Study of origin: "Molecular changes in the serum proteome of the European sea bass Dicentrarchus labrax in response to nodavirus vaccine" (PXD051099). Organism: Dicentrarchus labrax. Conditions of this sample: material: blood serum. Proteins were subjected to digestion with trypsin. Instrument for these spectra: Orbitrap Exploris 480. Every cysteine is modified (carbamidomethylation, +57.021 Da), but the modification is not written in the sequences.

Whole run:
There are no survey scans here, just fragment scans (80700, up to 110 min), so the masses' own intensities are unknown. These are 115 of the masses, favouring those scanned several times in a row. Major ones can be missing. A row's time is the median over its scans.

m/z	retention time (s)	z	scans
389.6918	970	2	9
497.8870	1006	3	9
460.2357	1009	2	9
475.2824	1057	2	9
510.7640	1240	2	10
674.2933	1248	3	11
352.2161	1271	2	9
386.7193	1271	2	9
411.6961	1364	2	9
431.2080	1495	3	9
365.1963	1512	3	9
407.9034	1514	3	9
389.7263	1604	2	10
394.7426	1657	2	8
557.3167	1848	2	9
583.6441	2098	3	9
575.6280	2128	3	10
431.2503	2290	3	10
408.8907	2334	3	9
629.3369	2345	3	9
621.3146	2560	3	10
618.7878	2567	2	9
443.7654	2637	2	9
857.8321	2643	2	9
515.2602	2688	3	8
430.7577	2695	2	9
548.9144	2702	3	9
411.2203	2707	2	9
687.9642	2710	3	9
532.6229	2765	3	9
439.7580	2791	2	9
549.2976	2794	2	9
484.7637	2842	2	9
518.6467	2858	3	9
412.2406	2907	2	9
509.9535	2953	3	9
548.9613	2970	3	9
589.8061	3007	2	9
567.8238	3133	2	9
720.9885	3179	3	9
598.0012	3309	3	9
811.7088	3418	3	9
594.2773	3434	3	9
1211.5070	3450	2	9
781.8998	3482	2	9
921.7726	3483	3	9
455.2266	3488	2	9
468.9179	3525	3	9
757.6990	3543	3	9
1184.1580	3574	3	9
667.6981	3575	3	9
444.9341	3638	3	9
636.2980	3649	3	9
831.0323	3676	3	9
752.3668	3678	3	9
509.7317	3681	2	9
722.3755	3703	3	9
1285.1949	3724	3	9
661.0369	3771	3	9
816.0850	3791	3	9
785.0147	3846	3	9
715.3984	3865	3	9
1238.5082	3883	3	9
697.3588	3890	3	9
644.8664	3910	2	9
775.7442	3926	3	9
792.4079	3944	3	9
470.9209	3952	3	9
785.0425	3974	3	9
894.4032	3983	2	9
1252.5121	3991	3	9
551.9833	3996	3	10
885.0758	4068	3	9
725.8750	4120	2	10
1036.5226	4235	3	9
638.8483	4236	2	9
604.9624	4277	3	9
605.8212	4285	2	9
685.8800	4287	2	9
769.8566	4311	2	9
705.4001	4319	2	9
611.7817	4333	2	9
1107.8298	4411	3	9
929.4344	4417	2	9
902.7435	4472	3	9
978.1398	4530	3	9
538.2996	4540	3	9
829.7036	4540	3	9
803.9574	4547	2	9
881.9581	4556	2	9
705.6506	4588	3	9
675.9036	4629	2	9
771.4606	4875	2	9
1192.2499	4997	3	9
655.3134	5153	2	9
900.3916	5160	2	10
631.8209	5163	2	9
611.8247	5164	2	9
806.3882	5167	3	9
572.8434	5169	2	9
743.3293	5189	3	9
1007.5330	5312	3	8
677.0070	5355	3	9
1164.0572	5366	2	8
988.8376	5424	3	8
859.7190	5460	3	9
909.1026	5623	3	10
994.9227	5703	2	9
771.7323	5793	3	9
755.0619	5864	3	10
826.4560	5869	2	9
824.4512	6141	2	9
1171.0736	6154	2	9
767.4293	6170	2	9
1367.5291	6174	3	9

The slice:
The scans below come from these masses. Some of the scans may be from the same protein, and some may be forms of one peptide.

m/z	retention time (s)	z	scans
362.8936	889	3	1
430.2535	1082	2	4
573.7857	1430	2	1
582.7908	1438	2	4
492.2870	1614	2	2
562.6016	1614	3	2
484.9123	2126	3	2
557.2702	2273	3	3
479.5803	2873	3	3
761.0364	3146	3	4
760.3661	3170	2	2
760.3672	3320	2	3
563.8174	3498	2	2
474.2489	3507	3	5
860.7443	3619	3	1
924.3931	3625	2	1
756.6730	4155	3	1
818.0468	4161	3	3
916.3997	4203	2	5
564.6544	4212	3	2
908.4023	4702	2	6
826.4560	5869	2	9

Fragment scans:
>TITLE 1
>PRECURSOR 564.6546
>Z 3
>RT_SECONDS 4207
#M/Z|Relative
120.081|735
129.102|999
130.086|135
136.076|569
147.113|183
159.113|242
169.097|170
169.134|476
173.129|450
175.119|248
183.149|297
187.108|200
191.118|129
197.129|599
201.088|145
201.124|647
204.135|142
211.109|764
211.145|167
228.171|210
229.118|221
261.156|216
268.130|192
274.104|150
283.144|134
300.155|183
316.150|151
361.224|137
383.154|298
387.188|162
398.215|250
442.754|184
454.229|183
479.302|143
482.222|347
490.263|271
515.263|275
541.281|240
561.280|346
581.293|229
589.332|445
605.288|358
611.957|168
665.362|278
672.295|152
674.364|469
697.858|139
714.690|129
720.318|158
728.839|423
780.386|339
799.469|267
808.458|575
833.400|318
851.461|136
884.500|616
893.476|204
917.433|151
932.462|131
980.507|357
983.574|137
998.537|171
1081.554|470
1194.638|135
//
Ion assignments:
147.113: y1 +K
261.156: y2 +N
398.215: y3 +H
561.280: y4 +Y
674.364: y5 +L
884.500: y7 +PL
442.754: y7(2+)
983.574: y8 +V
211.109: b2 +LN(-17.03)
268.130: b3 +G
383.154: b4 +D
482.222: b5 +V
581.293: b6 +V
808.458: b8 +KV
129.102: y1-18
130.086: y1-17
454.229: a5
136.076: immonium Y
Possible peptides:
  LN(-17.03)GDVVKVPLLYHNK	75%
Protein: Serpin peptidase inhibitor, clade G (C1 inhibitor), member 1 (serping1, A0A8C4IUI1), if the peptide is right

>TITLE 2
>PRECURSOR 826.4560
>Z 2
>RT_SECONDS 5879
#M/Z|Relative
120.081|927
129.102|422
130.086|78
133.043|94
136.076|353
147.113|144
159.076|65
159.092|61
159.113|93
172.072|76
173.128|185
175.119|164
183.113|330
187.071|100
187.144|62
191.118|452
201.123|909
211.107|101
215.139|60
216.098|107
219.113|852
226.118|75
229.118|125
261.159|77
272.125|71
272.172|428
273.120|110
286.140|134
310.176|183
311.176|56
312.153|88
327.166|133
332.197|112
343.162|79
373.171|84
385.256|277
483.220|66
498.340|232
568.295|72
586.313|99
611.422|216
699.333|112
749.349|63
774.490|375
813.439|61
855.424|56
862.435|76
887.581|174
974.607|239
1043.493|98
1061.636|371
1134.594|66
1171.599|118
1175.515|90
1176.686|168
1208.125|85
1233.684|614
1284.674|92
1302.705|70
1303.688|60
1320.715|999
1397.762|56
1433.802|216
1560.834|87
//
Ion assignments:
175.119: y1 +R
272.172: y2 +P
385.256: y3 +L
498.340: y4 +L
611.422: y5 +I
774.490: y6 +Y
974.607: y8 +SL
1061.636: y9 +S
1233.684: y11 +GD
1320.715: y12 +S
1433.802: y13 +L
219.113: b2 +FA
332.197: b3 +L
1302.705: y12-18
1303.688: y12-17
191.118: a2
173.128: internal-LS-28
183.113: internal-LS-18
201.123: internal-LS
373.171: internal-LSGD
120.081: immonium F
136.076: immonium Y
Possible peptides:
  FALSGDSSLYILLPR	99%
Protein: Serpin peptidase inhibitor, clade G (C1 inhibitor), member 1 (serping1, A0A8C4IUI1)

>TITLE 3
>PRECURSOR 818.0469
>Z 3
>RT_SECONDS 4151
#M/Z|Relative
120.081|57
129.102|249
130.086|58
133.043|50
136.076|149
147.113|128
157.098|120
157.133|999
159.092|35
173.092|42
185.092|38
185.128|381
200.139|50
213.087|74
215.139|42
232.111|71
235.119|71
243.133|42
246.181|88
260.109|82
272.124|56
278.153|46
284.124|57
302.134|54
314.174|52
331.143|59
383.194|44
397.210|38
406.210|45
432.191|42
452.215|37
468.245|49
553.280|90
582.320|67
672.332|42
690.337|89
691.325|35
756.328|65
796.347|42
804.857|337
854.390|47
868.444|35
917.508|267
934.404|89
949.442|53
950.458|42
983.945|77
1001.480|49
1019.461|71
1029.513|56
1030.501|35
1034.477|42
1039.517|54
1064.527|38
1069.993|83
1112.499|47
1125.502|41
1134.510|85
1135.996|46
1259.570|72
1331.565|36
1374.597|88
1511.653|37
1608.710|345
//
Ion assignments:
147.113: y1 +K
278.153: y2 +M
406.210: y3 +Q
553.280: y4 +F
690.337: y5 +H
949.442: y7 +CV
1112.499: y8 +Y
1259.570: y9 +F
1374.597: y10 +D
1511.653: y11 +H
756.328: y11(2+)
1608.710: y12 +P
804.857: y12(2+)
854.390: y13(2+) +V
934.404: y14(2+) +C
983.945: y15(2+) +V
1019.461: y16(2+) +A
1069.993: y17(2+) +T
1134.510: y18(2+) +E
185.128: b2 +AI
314.174: b3 +E
129.102: y1-18
130.086: y1-17
796.347: y12-17(2+)
1125.502: y18-18(2+)
397.210: b4-18
468.245: b5-18
157.133: a2
173.092: internal-TA
215.139: internal-IE-28
235.119: internal-PH
243.133: internal-IE
284.124: internal-ETA-18
302.134: internal-ETA
331.143: internal-AVC
432.191: internal-TAVC
120.081: immonium F
133.043: immonium C(cam)
136.076: immonium Y
Possible peptides:
  AIETAVCVPHDFYCVHFQMK	99%
Protein: Serpin peptidase inhibitor, clade G (C1 inhibitor), member 1 (serping1, A0A8C4IUI1)

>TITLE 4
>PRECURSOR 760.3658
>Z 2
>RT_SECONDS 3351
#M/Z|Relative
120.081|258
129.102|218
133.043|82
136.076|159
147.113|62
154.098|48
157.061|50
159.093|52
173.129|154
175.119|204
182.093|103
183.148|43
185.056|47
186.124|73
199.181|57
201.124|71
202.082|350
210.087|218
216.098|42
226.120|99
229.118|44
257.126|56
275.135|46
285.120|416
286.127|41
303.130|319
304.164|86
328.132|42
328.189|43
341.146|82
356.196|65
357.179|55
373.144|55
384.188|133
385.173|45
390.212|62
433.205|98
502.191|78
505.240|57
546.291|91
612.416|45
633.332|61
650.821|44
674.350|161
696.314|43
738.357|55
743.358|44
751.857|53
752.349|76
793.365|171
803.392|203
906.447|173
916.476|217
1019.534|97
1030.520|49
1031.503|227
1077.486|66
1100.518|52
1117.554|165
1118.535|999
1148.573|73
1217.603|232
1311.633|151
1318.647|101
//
Ion assignments:
175.119: y1 +R
304.164: y2 +E
433.205: y3 +E
546.291: y4 +L
674.350: y5 +Q
803.392: y6 +Q(+0.98)
916.476: y7 +L
1031.503: y8 +D
1118.535: y9 +S
1217.603: y10 +V
1318.647: y11 +T
202.082: b2 +SN
303.130: b3 +T
1100.518: y9-18
650.821: y11-18(2+)
185.056: b2-17
285.120: b3-18
384.188: b4-18
385.173: b4-17
275.135: a3
751.857: parent-17(2+)
173.129: internal-TV-28
201.124: internal-TV
216.098: internal-NT
229.118: internal-DL
Possible peptides:
  SNTVSDLQ(+0.98)QLEER	98%
Protein: Serpin peptidase inhibitor, clade G (C1 inhibitor), member 1 (serping1, A0A8C4IUI1)

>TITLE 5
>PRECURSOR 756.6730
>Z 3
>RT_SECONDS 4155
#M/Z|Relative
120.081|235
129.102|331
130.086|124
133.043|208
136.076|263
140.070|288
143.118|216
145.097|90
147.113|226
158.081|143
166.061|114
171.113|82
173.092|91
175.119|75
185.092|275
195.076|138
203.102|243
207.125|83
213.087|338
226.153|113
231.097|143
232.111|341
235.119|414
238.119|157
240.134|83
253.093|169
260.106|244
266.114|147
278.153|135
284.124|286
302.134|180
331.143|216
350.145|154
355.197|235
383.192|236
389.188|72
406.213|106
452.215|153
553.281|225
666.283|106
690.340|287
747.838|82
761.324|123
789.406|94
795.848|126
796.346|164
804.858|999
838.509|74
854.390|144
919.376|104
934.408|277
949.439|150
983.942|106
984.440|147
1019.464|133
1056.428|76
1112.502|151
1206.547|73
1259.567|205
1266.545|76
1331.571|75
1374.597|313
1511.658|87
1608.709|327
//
Relative to scan 3, the neutral mass is about 184.12 Da lighter. Recurring here: that scan's y10, y11, y12, y12(2+), y13(2+), y14(2+), y15(2+) and y16(2+).
Ion assignments:
147.113: y1 +K
278.153: y2 +M
406.213: y3 +Q
553.281: y4 +F
690.340: y5 +H
789.406: y6 +V
949.439: y7 +C
1112.502: y8 +Y
1259.567: y9 +F
1374.597: y10 +D
1511.658: y11 +H
1608.709: y12 +P
804.858: y12(2+)
854.390: y13(2+) +V
934.408: y14(2+) +C
983.942: y15(2+) +V
1019.464: y16(2+) +A
231.097: b2 +ET
302.134: b3 +A
129.102: y1-18
130.086: y1-17
389.188: y3-17
795.848: y12-18(2+)
796.346: y12-17(2+)
213.087: b2-18
284.124: b3-18
383.192: b4-18
203.102: a2
143.118: internal-AV-28
145.097: internal-TA-28
171.113: internal-AV
173.092: internal-TA
207.125: internal-PH-28
232.111: internal-VC-28
235.119: internal-PH
253.093: internal-HD
260.106: internal-VC
331.143: internal-AVC
350.145: internal-PHD
120.081: immonium F
133.043: immonium C(cam)
136.076: immonium Y
984.440: y15(2+) M+1
Possible peptides:
  ETAVCVPHDFYCVHFQMK	99%
Protein: Serpin peptidase inhibitor, clade G (C1 inhibitor), member 1 (serping1, A0A8C4IUI1)

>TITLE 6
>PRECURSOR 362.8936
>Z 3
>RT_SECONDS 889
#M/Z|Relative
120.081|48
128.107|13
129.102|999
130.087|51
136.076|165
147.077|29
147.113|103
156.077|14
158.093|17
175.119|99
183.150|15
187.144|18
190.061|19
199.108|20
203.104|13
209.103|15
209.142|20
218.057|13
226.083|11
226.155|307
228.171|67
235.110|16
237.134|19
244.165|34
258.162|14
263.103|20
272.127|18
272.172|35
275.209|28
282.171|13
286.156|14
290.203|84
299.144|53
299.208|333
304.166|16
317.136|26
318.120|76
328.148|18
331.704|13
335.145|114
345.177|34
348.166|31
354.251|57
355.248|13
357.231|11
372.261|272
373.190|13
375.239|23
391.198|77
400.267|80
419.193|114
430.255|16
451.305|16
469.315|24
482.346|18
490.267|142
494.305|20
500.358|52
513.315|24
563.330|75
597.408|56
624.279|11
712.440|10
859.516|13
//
Ion assignments:
147.113: y1 +K
275.209: y2 +K
372.261: y3 +P
500.358: y4 +K
597.408: y5 +P
299.208: y5(2+)
712.440: y6 +D
430.255: y7(2+) +F
494.305: y8(2+) +K
228.171: b2 +VK
375.239: b3 +F
490.267: b4 +D
129.102: y1-18
130.087: y1-17
354.251: y3-18
482.346: y4-18
357.231: b3-18
391.198: internal-KFD
451.305: internal-PKPK
120.081: immonium F
Possible peptides:
  VKFDPKPKK	99%
Protein: Serpin peptidase inhibitor, clade G (C1 inhibitor), member 1 (serping1, A0A8C4IUI1)

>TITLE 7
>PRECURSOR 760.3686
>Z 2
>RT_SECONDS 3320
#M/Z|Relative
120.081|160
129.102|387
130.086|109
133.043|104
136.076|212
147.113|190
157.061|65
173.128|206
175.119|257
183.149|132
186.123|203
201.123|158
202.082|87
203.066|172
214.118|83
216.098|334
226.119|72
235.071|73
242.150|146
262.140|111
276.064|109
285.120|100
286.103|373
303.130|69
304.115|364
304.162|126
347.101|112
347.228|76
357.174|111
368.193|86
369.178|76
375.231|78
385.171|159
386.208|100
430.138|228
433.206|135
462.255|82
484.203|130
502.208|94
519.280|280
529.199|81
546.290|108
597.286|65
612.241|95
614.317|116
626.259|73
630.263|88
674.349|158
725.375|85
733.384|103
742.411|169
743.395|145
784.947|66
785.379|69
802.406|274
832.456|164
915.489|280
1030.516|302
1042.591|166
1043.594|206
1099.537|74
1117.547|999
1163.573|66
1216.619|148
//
Same precursor as scan 4. A modification may sit on another residue here, which would move the fragments between the two sites. The peaks in common include that scan's y1, y2, y3, y4 and y5.
Ion assignments:
175.119: y1 +R
304.162: y2 +E
433.206: y3 +E
546.290: y4 +L
674.349: y5 +Q
802.406: y6 +Q
915.489: y7 +L
1030.516: y8 +D
1117.547: y9 +S
1216.619: y10 +V
203.066: b2 +SN(+0.98)
304.115: b3 +T
785.379: y6-17
1099.537: y9-18
286.103: b3-18
385.171: b4-18
Possible peptides:
  SN(+0.98)TVSDLQQLEER	95%
Protein: Serpin peptidase inhibitor, clade G (C1 inhibitor), member 1 (serping1, A0A8C4IUI1)

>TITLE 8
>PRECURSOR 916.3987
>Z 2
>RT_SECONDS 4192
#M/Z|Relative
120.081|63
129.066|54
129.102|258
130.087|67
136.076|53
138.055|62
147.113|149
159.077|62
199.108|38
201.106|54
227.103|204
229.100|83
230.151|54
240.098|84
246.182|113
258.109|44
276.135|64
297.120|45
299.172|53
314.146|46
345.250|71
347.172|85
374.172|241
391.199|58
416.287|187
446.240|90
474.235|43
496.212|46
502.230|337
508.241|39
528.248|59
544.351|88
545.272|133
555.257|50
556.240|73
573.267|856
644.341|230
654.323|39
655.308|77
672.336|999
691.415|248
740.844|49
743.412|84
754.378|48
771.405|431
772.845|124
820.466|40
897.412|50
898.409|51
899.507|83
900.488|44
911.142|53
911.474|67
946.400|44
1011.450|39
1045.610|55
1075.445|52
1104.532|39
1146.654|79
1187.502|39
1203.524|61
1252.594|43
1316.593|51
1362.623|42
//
Ion assignments:
147.113: y1 +K
528.248: y4 +FSM(+15.99)
946.400: y8
1075.445: y9 +E
1316.593: y11 +LQ
772.845: y13(2+) +PM
159.077: b2 +TG
129.102: y1-18
130.087: y1-17
230.151: y2-64
1011.450: y9-64
1252.594: y11-64
740.844: y13-64(2+)
120.081: immonium F
Possible peptides:
  TGEPMLQESMAEFSM(+15.99)K	85%
  TGEPMLQESM(+15.99)AEFSMK	5%
Protein: Serpin peptidase inhibitor, clade G (C1 inhibitor), member 1 (serping1, A0A8C4IUI1)

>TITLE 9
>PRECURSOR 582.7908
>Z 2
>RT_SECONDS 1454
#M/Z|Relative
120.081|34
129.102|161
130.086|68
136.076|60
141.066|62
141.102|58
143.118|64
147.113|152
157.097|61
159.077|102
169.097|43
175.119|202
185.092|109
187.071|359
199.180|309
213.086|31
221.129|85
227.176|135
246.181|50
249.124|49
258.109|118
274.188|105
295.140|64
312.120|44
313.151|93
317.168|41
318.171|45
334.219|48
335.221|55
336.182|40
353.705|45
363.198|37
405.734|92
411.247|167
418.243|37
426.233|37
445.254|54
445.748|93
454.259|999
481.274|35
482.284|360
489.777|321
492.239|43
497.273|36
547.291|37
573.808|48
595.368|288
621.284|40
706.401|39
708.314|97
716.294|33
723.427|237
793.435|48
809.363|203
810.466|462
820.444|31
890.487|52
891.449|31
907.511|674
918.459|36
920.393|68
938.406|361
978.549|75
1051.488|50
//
Ion assignments:
175.119: y1 +R
363.198: y3 +ST
492.239: y4 +E
621.284: y5 +E
708.314: y6 +S
809.363: y7 +T
938.406: y8 +E
1051.488: y9 +L
227.176: b2 +LL
920.393: y8-18
199.180: a2
Possible peptides:
  LLETSEESTR	99%
Protein: Serpin peptidase inhibitor, clade G (C1 inhibitor), member 1 (serping1, A0A8C4IUI1)

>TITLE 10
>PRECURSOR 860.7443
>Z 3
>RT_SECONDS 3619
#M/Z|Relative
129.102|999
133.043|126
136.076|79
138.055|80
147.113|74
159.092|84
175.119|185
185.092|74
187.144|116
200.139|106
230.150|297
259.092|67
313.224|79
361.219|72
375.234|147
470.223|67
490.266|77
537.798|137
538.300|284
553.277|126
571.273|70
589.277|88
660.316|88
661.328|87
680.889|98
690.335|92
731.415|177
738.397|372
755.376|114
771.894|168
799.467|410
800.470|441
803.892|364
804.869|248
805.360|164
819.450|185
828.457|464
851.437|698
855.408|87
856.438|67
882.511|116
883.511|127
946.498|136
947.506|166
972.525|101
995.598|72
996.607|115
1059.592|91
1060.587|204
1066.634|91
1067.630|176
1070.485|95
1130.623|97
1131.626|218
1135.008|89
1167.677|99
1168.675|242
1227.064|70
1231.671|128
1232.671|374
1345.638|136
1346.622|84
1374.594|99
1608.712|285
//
Compared with scan 3, this peptide measures about 128.09 Da heavier. Shared peaks include scan 3's y1, y4, y5, y10, y12 and y12(2+). Moved by the same mass: that scan's b2 to 313.224 (b3 here).
Ion assignments:
147.113: y1 +K
553.277: y4 +FQM
690.335: y5 +H
1374.594: y10
1608.712: y12 +PH
804.869: y12(2+)
200.139: b2 +KA
313.224: b3 +I
972.525: b9
661.328: b12(2+) +PHD
129.102: y1-18
856.438: b8-17
133.043: immonium C(cam)
136.076: immonium Y
Possible peptides:
  KAIETAVCVPHDFYCVHFQMK	90%
Protein: Serpin peptidase inhibitor, clade G (C1 inhibitor), member 1 (serping1, A0A8C4IUI1)

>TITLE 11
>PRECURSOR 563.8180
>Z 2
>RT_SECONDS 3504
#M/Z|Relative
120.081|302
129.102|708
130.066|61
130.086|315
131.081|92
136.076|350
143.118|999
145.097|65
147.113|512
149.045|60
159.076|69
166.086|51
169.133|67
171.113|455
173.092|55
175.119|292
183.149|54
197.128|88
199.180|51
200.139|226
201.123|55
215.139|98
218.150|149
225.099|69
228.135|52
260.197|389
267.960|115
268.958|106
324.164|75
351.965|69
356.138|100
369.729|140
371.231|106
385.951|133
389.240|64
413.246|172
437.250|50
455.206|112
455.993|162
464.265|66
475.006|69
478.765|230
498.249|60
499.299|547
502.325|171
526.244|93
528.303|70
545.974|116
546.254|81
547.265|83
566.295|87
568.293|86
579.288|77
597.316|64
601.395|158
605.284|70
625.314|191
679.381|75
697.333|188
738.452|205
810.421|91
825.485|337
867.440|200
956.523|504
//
Ion assignments:
147.113: y1 +K
260.197: y2 +L
389.240: y3 +E
502.325: y4 +I
601.395: y5 +V
738.452: y6 +H
369.729: y6(2+)
825.485: y7 +S
413.246: y7(2+)
956.523: y8 +M
478.765: y8(2+)
528.303: y9(2+) +V
171.113: b2 +AV
526.244: b5 +MSH
625.314: b6 +V
867.440: b8 +IE
129.102: y1-18
130.086: y1-17
371.231: y3-18
143.118: a2
498.249: a5
597.316: a6
225.099: internal-SH
356.138: internal-MSH
437.250: internal-SHVI
455.206: internal-VMSH
Possible peptides:
  AVMSHVIELK	99%
Protein: Serpin peptidase inhibitor, clade G (C1 inhibitor), member 1 (serping1, A0A8C4IUI1)

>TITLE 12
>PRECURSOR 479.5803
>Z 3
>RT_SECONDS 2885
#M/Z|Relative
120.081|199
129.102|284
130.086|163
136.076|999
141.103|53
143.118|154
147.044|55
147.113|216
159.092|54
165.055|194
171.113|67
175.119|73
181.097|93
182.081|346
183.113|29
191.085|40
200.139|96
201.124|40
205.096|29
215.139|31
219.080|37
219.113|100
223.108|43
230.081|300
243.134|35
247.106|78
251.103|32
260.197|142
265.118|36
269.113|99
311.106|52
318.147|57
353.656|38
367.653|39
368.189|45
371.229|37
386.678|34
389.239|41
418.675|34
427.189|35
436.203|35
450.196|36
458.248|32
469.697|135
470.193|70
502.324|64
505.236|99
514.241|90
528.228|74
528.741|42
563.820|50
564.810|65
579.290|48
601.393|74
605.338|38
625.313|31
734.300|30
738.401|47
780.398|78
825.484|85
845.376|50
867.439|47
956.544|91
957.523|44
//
Relative to scan 11, the neutral mass is about 310.10 Da heavier. Recurring here: that scan's y1, y2, y3, y4, y5 and y7.
Ion assignments:
147.113: y1 +K
260.197: y2 +L
389.239: y3 +E
502.324: y4 +I
601.393: y5 +V
825.484: y7 +SH
563.820: y10(2+) +AVM
311.106: b2 +YM(+15.99)
418.675: b7(2+)
129.102: y1-18
130.086: y1-17
371.229: y3-18
247.106: b2-64
318.147: b3-64
458.248: parent-64(3+)
136.076: immonium Y
Possible peptides:
  YM(+15.99)AVMSHVIELK	98%
Protein: Serpin peptidase inhibitor, clade G (C1 inhibitor), member 1 (serping1, A0A8C4IUI1)

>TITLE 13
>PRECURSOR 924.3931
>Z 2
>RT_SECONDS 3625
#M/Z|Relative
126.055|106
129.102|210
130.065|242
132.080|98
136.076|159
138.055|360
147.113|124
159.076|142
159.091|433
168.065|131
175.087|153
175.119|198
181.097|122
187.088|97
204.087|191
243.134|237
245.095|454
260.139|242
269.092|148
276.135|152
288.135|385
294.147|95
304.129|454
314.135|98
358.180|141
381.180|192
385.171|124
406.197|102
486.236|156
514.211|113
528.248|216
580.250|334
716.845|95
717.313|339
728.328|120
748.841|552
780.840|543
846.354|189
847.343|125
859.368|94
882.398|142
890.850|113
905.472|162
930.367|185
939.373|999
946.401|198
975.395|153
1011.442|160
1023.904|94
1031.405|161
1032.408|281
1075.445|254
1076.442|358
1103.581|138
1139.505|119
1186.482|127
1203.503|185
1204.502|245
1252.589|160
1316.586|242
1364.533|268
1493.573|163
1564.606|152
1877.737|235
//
Relative to scan 8, the neutral mass is about 15.99 Da heavier. Shared peaks include that scan's b2, y1, y4, y8, y9 and y11. Shifted by that mass, divided by the ion's charge: that scan's y13(2+) to 780.840.
Ion assignments:
147.113: y1 +K
294.147: y2 +M(+15.99)
381.180: y3 +S
528.248: y4 +F
728.328: y6 +AE
859.368: y7 +M
946.401: y8 +S
1075.445: y9 +E
1203.503: y10 +Q
1316.586: y11 +L
780.840: y13(2+) +PM(+15.99)
159.076: b2 +TG
385.171: b4 +EP
129.102: y1-18
882.398: y8-64
1011.442: y9-64
1139.505: y10-64
1186.482: y10-17
1252.589: y11-64
748.841: y13-64(2+)
1204.502: y10 M+1
Possible peptides:
  TGEPM(+15.99)LQESMAEFSM(+15.99)K	99%
Protein: Serpin peptidase inhibitor, clade G (C1 inhibitor), member 1 (serping1, A0A8C4IUI1)

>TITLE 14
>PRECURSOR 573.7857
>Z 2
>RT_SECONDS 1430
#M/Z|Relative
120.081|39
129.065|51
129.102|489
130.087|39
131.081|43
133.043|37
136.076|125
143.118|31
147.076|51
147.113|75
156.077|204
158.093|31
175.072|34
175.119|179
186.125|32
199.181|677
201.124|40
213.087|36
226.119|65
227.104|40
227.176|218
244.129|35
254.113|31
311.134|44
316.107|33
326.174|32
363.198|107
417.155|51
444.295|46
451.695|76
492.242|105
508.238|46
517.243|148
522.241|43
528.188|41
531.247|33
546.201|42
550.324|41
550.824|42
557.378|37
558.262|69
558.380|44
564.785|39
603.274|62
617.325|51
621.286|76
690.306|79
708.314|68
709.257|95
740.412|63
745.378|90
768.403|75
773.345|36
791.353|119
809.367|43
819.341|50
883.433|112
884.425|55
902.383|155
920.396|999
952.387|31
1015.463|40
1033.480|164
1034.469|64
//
Ion assignments: no ion series assigned
Possible peptides: unidentified

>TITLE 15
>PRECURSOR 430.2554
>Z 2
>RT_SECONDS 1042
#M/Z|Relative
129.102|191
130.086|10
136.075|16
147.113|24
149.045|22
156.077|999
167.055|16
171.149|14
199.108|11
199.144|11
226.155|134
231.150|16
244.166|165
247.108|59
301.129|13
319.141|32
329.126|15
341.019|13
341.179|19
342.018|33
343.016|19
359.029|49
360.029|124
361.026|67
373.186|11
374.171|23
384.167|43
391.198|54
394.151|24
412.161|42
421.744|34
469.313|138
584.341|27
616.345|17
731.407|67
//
Ion assignments:
147.113: y1 +K
244.166: y2 +P
469.313: y4 +PK
584.341: y5 +D
731.407: y6 +F
391.198: b3 +KFD
616.345: b5 +PK
129.102: y1-18
130.086: y1-17
226.155: y2-18
373.186: b3-18
374.171: b3-17
421.744: parent-17(2+)
Possible peptides:
  KFDPKPK	99%
Protein: Serpin peptidase inhibitor, clade G (C1 inhibitor), member 1 (serping1, A0A8C4IUI1)

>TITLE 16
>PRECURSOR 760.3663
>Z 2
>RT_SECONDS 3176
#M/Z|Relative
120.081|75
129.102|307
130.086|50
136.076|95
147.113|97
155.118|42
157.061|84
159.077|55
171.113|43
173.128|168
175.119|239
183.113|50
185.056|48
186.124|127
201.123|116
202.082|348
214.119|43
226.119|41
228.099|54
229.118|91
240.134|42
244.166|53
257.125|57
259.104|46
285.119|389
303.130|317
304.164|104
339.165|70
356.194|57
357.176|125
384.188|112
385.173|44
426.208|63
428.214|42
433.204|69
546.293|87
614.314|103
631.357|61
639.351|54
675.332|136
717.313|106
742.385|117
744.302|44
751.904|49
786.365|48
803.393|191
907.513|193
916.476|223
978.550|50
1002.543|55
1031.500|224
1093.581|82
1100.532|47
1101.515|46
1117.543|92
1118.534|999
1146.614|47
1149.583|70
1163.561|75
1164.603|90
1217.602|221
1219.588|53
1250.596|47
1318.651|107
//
The same precursor as scan 4, but 3 min earlier. A modification may sit on another residue here, which would move the fragments between the two sites. Shared peaks include scan 4's y3, y4, y6, y7, y8, y9, y10 and y11.
Ion assignments:
175.119: y1 +R
304.164: y2 +E
433.204: y3 +E
546.293: y4 +L
675.332: y5 +Q(+0.98)
803.393: y6 +Q
916.476: y7 +L
1031.500: y8 +D
1118.534: y9 +S
1217.602: y10 +V
1318.651: y11 +T
202.082: b2 +SN
303.130: b3 +T
786.365: y6-17
1100.532: y9-18
1101.515: y9-17
185.056: b2-17
285.119: b3-18
384.188: b4-18
385.173: b4-17
173.128: internal-TV-28
183.113: internal-TV-18
201.123: internal-TV
229.118: internal-DL
357.176: internal-DLQ
Possible peptides:
  SNTVSDLQQ(+0.98)LEER	98%
Protein: Serpin peptidase inhibitor, clade G (C1 inhibitor), member 1 (serping1, A0A8C4IUI1)

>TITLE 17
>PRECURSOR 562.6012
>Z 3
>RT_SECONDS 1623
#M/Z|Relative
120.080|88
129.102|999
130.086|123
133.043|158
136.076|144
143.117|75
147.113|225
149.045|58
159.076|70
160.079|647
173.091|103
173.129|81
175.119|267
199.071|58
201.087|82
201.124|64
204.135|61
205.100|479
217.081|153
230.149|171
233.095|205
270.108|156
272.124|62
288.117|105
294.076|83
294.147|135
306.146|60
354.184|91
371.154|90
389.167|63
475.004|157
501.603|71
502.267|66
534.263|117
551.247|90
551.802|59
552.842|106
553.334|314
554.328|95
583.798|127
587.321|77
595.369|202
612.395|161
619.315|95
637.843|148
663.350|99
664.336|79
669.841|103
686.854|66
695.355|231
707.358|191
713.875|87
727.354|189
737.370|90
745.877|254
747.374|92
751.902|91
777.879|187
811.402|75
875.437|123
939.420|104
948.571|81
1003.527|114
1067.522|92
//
Ion assignments:
147.113: y1 +K
294.147: y2 +M(+15.99)
551.247: y4 +EQ
664.336: y5 +I
939.420: y7 +QM(+15.99)
1067.522: y8 +K
534.263: y8(2+)
583.798: y9(2+) +V
619.315: y10(2+) +A
669.841: y11(2+) +T
727.354: y12(2+) +D
777.879: y13(2+) +T
233.095: b2 +MT
747.374: b7
875.437: b8 +Q
129.102: y1-18
130.086: y1-17
230.149: y2-64
1003.527: y8-64
502.267: y8-64(2+)
551.802: y9-64(2+)
587.321: y10-64(2+)
637.843: y11-64(2+)
695.355: y12-64(2+)
745.877: y13-64(2+)
205.100: a2
270.108: internal-DTA-18
288.117: internal-DTA
389.167: internal-TDTA
Possible peptides:
  MTDTAVKQM(+15.99)IEQM(+15.99)K	99%
Protein: Serpin peptidase inhibitor, clade G (C1 inhibitor), member 1 (serping1, A0A8C4IUI1)

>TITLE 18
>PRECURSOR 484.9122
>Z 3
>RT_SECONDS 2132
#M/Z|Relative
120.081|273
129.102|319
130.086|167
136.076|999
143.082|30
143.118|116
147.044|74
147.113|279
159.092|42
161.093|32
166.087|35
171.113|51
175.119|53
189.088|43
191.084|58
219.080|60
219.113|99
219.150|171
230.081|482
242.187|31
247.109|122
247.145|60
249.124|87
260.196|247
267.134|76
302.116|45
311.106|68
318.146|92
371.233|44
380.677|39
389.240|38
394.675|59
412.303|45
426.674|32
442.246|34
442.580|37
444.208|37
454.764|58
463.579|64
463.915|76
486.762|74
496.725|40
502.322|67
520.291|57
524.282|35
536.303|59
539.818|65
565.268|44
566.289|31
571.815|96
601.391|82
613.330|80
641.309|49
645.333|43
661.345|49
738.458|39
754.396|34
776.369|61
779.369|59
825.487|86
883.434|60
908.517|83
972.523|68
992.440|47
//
Compared with scan 12, this peptide measures about 16.00 Da heavier. Recurring here: that scan's b2, y1, y2, y3, y4, y5 and y7. Shifted by that mass, divided by the ion's charge: scan 12's b7(2+) to 426.674, y10(2+) to 571.815.
Ion assignments:
147.113: y1 +K
260.196: y2 +L
389.240: y3 +E
502.322: y4 +I
601.391: y5 +V
738.458: y6 +H
825.487: y7 +S
972.523: y8 +M(+15.99)
486.762: y8(2+)
536.303: y9(2+) +V
571.815: y10(2+) +A
645.333: y11(2+) +M(+15.99)
311.106: b2 +YM(+15.99)
426.674: b7(2+)
129.102: y1-18
130.086: y1-17
242.187: y2-18
371.233: y3-18
908.517: y8-64
454.764: y8-64(2+)
539.818: y10-64(2+)
613.330: y11-64(2+)
247.109: b2-64
318.146: b3-64
463.579: parent-64(3+)
143.118: internal-AV-28
171.113: internal-AV
191.084: internal-M(+15.99)A-28
219.080: internal-M(+15.99)A
136.076: immonium Y
463.915: parent-64(3+) M+1
Possible peptides:
  YM(+15.99)AVM(+15.99)SHVIELK	99%
Protein: Serpin peptidase inhibitor, clade G (C1 inhibitor), member 1 (serping1, A0A8C4IUI1)

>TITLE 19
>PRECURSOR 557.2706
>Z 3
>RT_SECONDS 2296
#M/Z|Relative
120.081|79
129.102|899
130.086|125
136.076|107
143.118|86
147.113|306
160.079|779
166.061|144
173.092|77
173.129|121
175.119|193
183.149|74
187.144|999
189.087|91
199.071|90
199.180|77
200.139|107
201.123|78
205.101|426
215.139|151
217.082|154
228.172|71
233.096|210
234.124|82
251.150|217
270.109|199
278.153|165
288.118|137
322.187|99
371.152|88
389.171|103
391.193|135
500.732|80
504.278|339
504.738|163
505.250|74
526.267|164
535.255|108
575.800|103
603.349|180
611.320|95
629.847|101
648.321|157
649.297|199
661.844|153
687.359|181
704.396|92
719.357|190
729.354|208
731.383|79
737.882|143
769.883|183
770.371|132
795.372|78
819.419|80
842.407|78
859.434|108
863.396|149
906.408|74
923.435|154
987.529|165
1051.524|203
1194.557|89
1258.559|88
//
Against scan 17, the neutral mass is about 15.99 Da lighter. Shared peaks include that scan's b2 and y1. Shifted by that mass, divided by the ion's charge: that scan's y2 to 278.153, y4 to 535.255, y7 to 923.435, y8 to 1051.524, y8(2+) to 526.267.
Ion assignments:
147.113: y1 +K
278.153: y2 +M
535.255: y4 +EQ
795.372: y6 +M(+15.99)I
923.435: y7 +Q
1051.524: y8 +K
526.267: y8(2+)
575.800: y9(2+) +V
611.320: y10(2+) +A
661.844: y11(2+) +T
719.357: y12(2+) +D
769.883: y13(2+) +T
233.096: b2 +MT
129.102: y1-18
130.086: y1-17
859.434: y7-64
906.408: y7-17
987.529: y8-64
629.847: y11-64(2+)
687.359: y12-64(2+)
737.882: y13-64(2+)
729.354: b7-18
205.101: a2
270.109: internal-DTA-18
288.118: internal-DTA
Possible peptides:
  MTDTAVKQM(+15.99)IEQMK	99%
Protein: Serpin peptidase inhibitor, clade G (C1 inhibitor), member 1 (serping1, A0A8C4IUI1)
Probable second peptide in the scan: TIAKYEM(+15.99)DTVLSER/3 at m/z 557.95, with y1 175.119, b2 215.139, y3 391.193, y4 504.278, y5 603.349, y6 704.396, y7 819.419, y10 1258.559

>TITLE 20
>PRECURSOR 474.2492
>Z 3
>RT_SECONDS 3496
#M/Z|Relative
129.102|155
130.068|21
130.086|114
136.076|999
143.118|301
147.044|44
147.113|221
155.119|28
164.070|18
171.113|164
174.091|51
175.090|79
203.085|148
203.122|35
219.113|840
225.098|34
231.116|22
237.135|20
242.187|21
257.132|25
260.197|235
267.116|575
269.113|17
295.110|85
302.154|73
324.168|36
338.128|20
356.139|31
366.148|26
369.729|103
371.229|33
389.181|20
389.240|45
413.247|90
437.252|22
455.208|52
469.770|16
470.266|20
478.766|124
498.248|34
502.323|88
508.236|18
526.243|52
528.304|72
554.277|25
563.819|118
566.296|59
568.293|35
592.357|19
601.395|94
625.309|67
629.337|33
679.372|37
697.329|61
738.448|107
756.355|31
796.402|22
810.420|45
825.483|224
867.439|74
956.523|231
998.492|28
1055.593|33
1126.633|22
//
Relative to scan 12, this peptide measures about 15.99 Da lighter. Shared peaks include scan 12's y1, y2, y3, y4, y5, y7 and y10(2+). Shifted by that mass: that scan's b2 to 295.110.
Ion assignments:
147.113: y1 +K
260.197: y2 +L
389.240: y3 +E
502.323: y4 +I
601.395: y5 +V
738.448: y6 +H
369.729: y6(2+)
825.483: y7 +S
413.247: y7(2+)
956.523: y8 +M
478.766: y8(2+)
1055.593: y9 +V
528.304: y9(2+)
1126.633: y10 +A
563.819: y10(2+)
629.337: y11(2+) +M
295.110: b2 +YM
366.148: b3 +A
129.102: y1-18
130.086: y1-17
242.187: y2-18
371.229: y3-18
267.116: a2
143.118: internal-AV-28
171.113: internal-AV
175.090: internal-MA-28
203.085: internal-MA
203.122: internal-VM-28
225.098: internal-SH
231.116: internal-VM
237.135: internal-HV
302.154: internal-MAV
324.168: internal-SHV
338.128: internal-MSH-18
356.139: internal-MSH
437.252: internal-SHVI
455.208: internal-VMSH
136.076: immonium Y
Possible peptides:
  YMAVMSHVIELK	99%
Protein: Serpin peptidase inhibitor, clade G (C1 inhibitor), member 1 (serping1, A0A8C4IUI1)

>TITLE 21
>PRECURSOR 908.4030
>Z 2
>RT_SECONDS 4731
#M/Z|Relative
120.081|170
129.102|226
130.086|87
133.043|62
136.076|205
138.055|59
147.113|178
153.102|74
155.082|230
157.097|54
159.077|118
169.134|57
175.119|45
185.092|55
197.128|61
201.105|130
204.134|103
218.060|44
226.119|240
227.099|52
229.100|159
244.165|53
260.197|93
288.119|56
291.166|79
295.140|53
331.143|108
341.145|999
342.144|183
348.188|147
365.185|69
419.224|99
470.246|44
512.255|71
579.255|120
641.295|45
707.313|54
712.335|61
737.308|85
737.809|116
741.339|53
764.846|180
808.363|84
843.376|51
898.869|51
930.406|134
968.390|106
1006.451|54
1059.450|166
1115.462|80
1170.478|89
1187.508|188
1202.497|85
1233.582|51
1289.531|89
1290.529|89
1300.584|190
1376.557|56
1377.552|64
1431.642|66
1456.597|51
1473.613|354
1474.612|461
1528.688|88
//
Against scan 8, the neutral mass is about 15.99 Da lighter. Shared peaks include scan 8's b2 and y1. Shifted by that mass, divided by the ion's charge: that scan's y4 to 512.255, y8 to 930.406, y9 to 1059.450, y11 to 1300.584, y13(2+) to 764.846.
Ion assignments:
147.113: y1 +K
365.185: y3 +SM
512.255: y4 +F
641.295: y5 +E
712.335: y6 +A
843.376: y7 +M
930.406: y8 +S
1059.450: y9 +E
1187.508: y10 +Q
1300.584: y11 +L
1431.642: y12 +M
1528.688: y13 +P
764.846: y13(2+)
159.077: b2 +TG
288.119: b3 +E
129.102: y1-18
130.086: y1-17
1170.478: y10-17
707.313: y12-18(2+)
470.246: internal-PMLQ
120.081: immonium F
Possible peptides:
  TGEPMLQESMAEFSMK	99%
Protein: Serpin peptidase inhibitor, clade G (C1 inhibitor), member 1 (serping1, A0A8C4IUI1)

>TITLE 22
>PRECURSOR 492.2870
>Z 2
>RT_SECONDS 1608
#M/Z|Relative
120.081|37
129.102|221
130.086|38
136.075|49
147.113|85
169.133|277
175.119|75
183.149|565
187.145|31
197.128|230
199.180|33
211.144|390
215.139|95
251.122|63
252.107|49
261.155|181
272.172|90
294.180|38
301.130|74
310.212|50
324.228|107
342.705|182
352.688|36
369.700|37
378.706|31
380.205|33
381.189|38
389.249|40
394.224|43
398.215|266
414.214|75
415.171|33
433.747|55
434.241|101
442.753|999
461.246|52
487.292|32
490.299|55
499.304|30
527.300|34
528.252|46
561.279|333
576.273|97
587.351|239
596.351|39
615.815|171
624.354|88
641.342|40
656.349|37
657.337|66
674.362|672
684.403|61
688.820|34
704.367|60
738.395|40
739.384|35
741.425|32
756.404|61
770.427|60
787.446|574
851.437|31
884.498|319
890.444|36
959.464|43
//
Ion assignments:
147.113: y1 +K
261.155: y2 +N
398.215: y3 +H
561.279: y4 +Y
674.362: y5 +L
787.446: y6 +L
394.224: y6(2+)
884.498: y7 +P
442.753: y7(2+)
197.128: b2 +VP
310.212: b3 +L
129.102: y1-18
130.086: y1-17
380.205: y3-18
381.189: y3-17
657.337: y5-17
434.241: y7-17(2+)
169.133: a2
183.149: internal-PL-28
211.144: internal-PL
252.107: internal-HN
301.130: internal-YH
324.228: internal-PLL
414.214: internal-LYH
415.171: internal-YHN
487.292: internal-PLLY
527.300: internal-LLYH
624.354: internal-PLLYH
738.395: internal-PLLYHN
136.075: immonium Y
Possible peptides:
  VPLLYHNK	99%
Protein: Serpin peptidase inhibitor, clade G (C1 inhibitor), member 1 (serping1, A0A8C4IUI1)

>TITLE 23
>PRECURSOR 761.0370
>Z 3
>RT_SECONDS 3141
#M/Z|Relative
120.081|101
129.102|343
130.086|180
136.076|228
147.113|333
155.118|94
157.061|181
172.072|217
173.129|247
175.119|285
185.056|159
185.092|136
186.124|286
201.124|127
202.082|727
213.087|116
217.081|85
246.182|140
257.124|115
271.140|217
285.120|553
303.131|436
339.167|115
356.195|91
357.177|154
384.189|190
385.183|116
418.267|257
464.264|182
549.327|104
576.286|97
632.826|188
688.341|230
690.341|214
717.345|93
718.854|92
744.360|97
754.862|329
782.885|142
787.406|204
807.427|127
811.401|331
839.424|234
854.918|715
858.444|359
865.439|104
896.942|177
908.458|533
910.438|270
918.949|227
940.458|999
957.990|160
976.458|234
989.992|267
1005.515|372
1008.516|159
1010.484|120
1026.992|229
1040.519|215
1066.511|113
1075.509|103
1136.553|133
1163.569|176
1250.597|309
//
Ion assignments:
147.113: y1 +K
246.182: y2 +V
418.267: y4 +TA
1066.511: y9
718.854: y12(2+) +QLE
782.885: y13(2+) +Q
839.424: y14(2+) +L
896.942: y15(2+) +D
940.458: y16(2+) +S
989.992: y17(2+) +V
1040.519: y18(2+) +T
202.082: b2 +SN
303.131: b3 +T
717.345: b7
129.102: y1-18
130.086: y1-17
201.124: y4-17(2+)
807.427: y14-64(2+)
908.458: y16-64(2+)
957.990: y17-64(2+)
1008.516: y18-64(2+)
185.056: b2-17
285.120: b3-18
384.189: b4-18
357.177: internal-DLQ
Possible peptides:
  SNTVSDLQQLEERM(+15.99)TDTAVK	99%
Protein: Serpin peptidase inhibitor, clade G (C1 inhibitor), member 1 (serping1, A0A8C4IUI1)

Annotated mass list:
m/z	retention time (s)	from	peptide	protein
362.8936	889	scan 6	VKFDPKPKK	serping1
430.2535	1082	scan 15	KFDPKPK	serping1
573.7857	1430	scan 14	unknown	-
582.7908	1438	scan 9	LLETSEESTR	serping1
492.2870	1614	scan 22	VPLLYHNK	serping1
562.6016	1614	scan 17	MTDTAVKQM(+15.99)IEQM(+15.99)K	serping1
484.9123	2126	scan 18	YM(+15.99)AVM(+15.99)SHVIELK	serping1
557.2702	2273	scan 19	MTDTAVKQM(+15.99)IEQMK	serping1
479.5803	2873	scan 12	YM(+15.99)AVMSHVIELK	serping1
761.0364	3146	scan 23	SNTVSDLQQLEERM(+15.99)TDTAVK	serping1
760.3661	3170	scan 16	SNTVSDLQQ(+0.98)LEER	serping1
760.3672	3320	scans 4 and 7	SNTVSDLQ(+0.98)QLEER	serping1
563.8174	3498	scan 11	AVMSHVIELK	serping1
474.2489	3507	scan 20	YMAVMSHVIELK	serping1
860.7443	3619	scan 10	KAIETAVCVPHDFYCVHFQMK	serping1
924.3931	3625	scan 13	TGEPM(+15.99)LQESMAEFSM(+15.99)K	serping1
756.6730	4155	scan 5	ETAVCVPHDFYCVHFQMK	serping1
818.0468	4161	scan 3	AIETAVCVPHDFYCVHFQMK	serping1
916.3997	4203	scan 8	TGEPMLQESMAEFSM(+15.99)K (site uncertain)	serping1
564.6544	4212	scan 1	LN(-17.03)GDVVKVPLLYHNK (uncertain)	serping1, if the peptide is right
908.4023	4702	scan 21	TGEPMLQESMAEFSMK	serping1
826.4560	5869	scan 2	FALSGDSSLYILLPR	serping1

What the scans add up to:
- Scans 2, 3, 4, 5, 6, 7, 8, 9, 10, 11, 12, 13, 15, 16, 17, 18, 19, 20, 21, 22 and 23: 14 peptides of Serpin peptidase inhibitor, clade G (C1 inhibitor), member 1 (serping1, A0A8C4IUI1). These scans cover residues 234-249, 287-307, 350-359, 400-408, 421-440 and 446-487 of its 598 residues. Scan 1 may belong here too.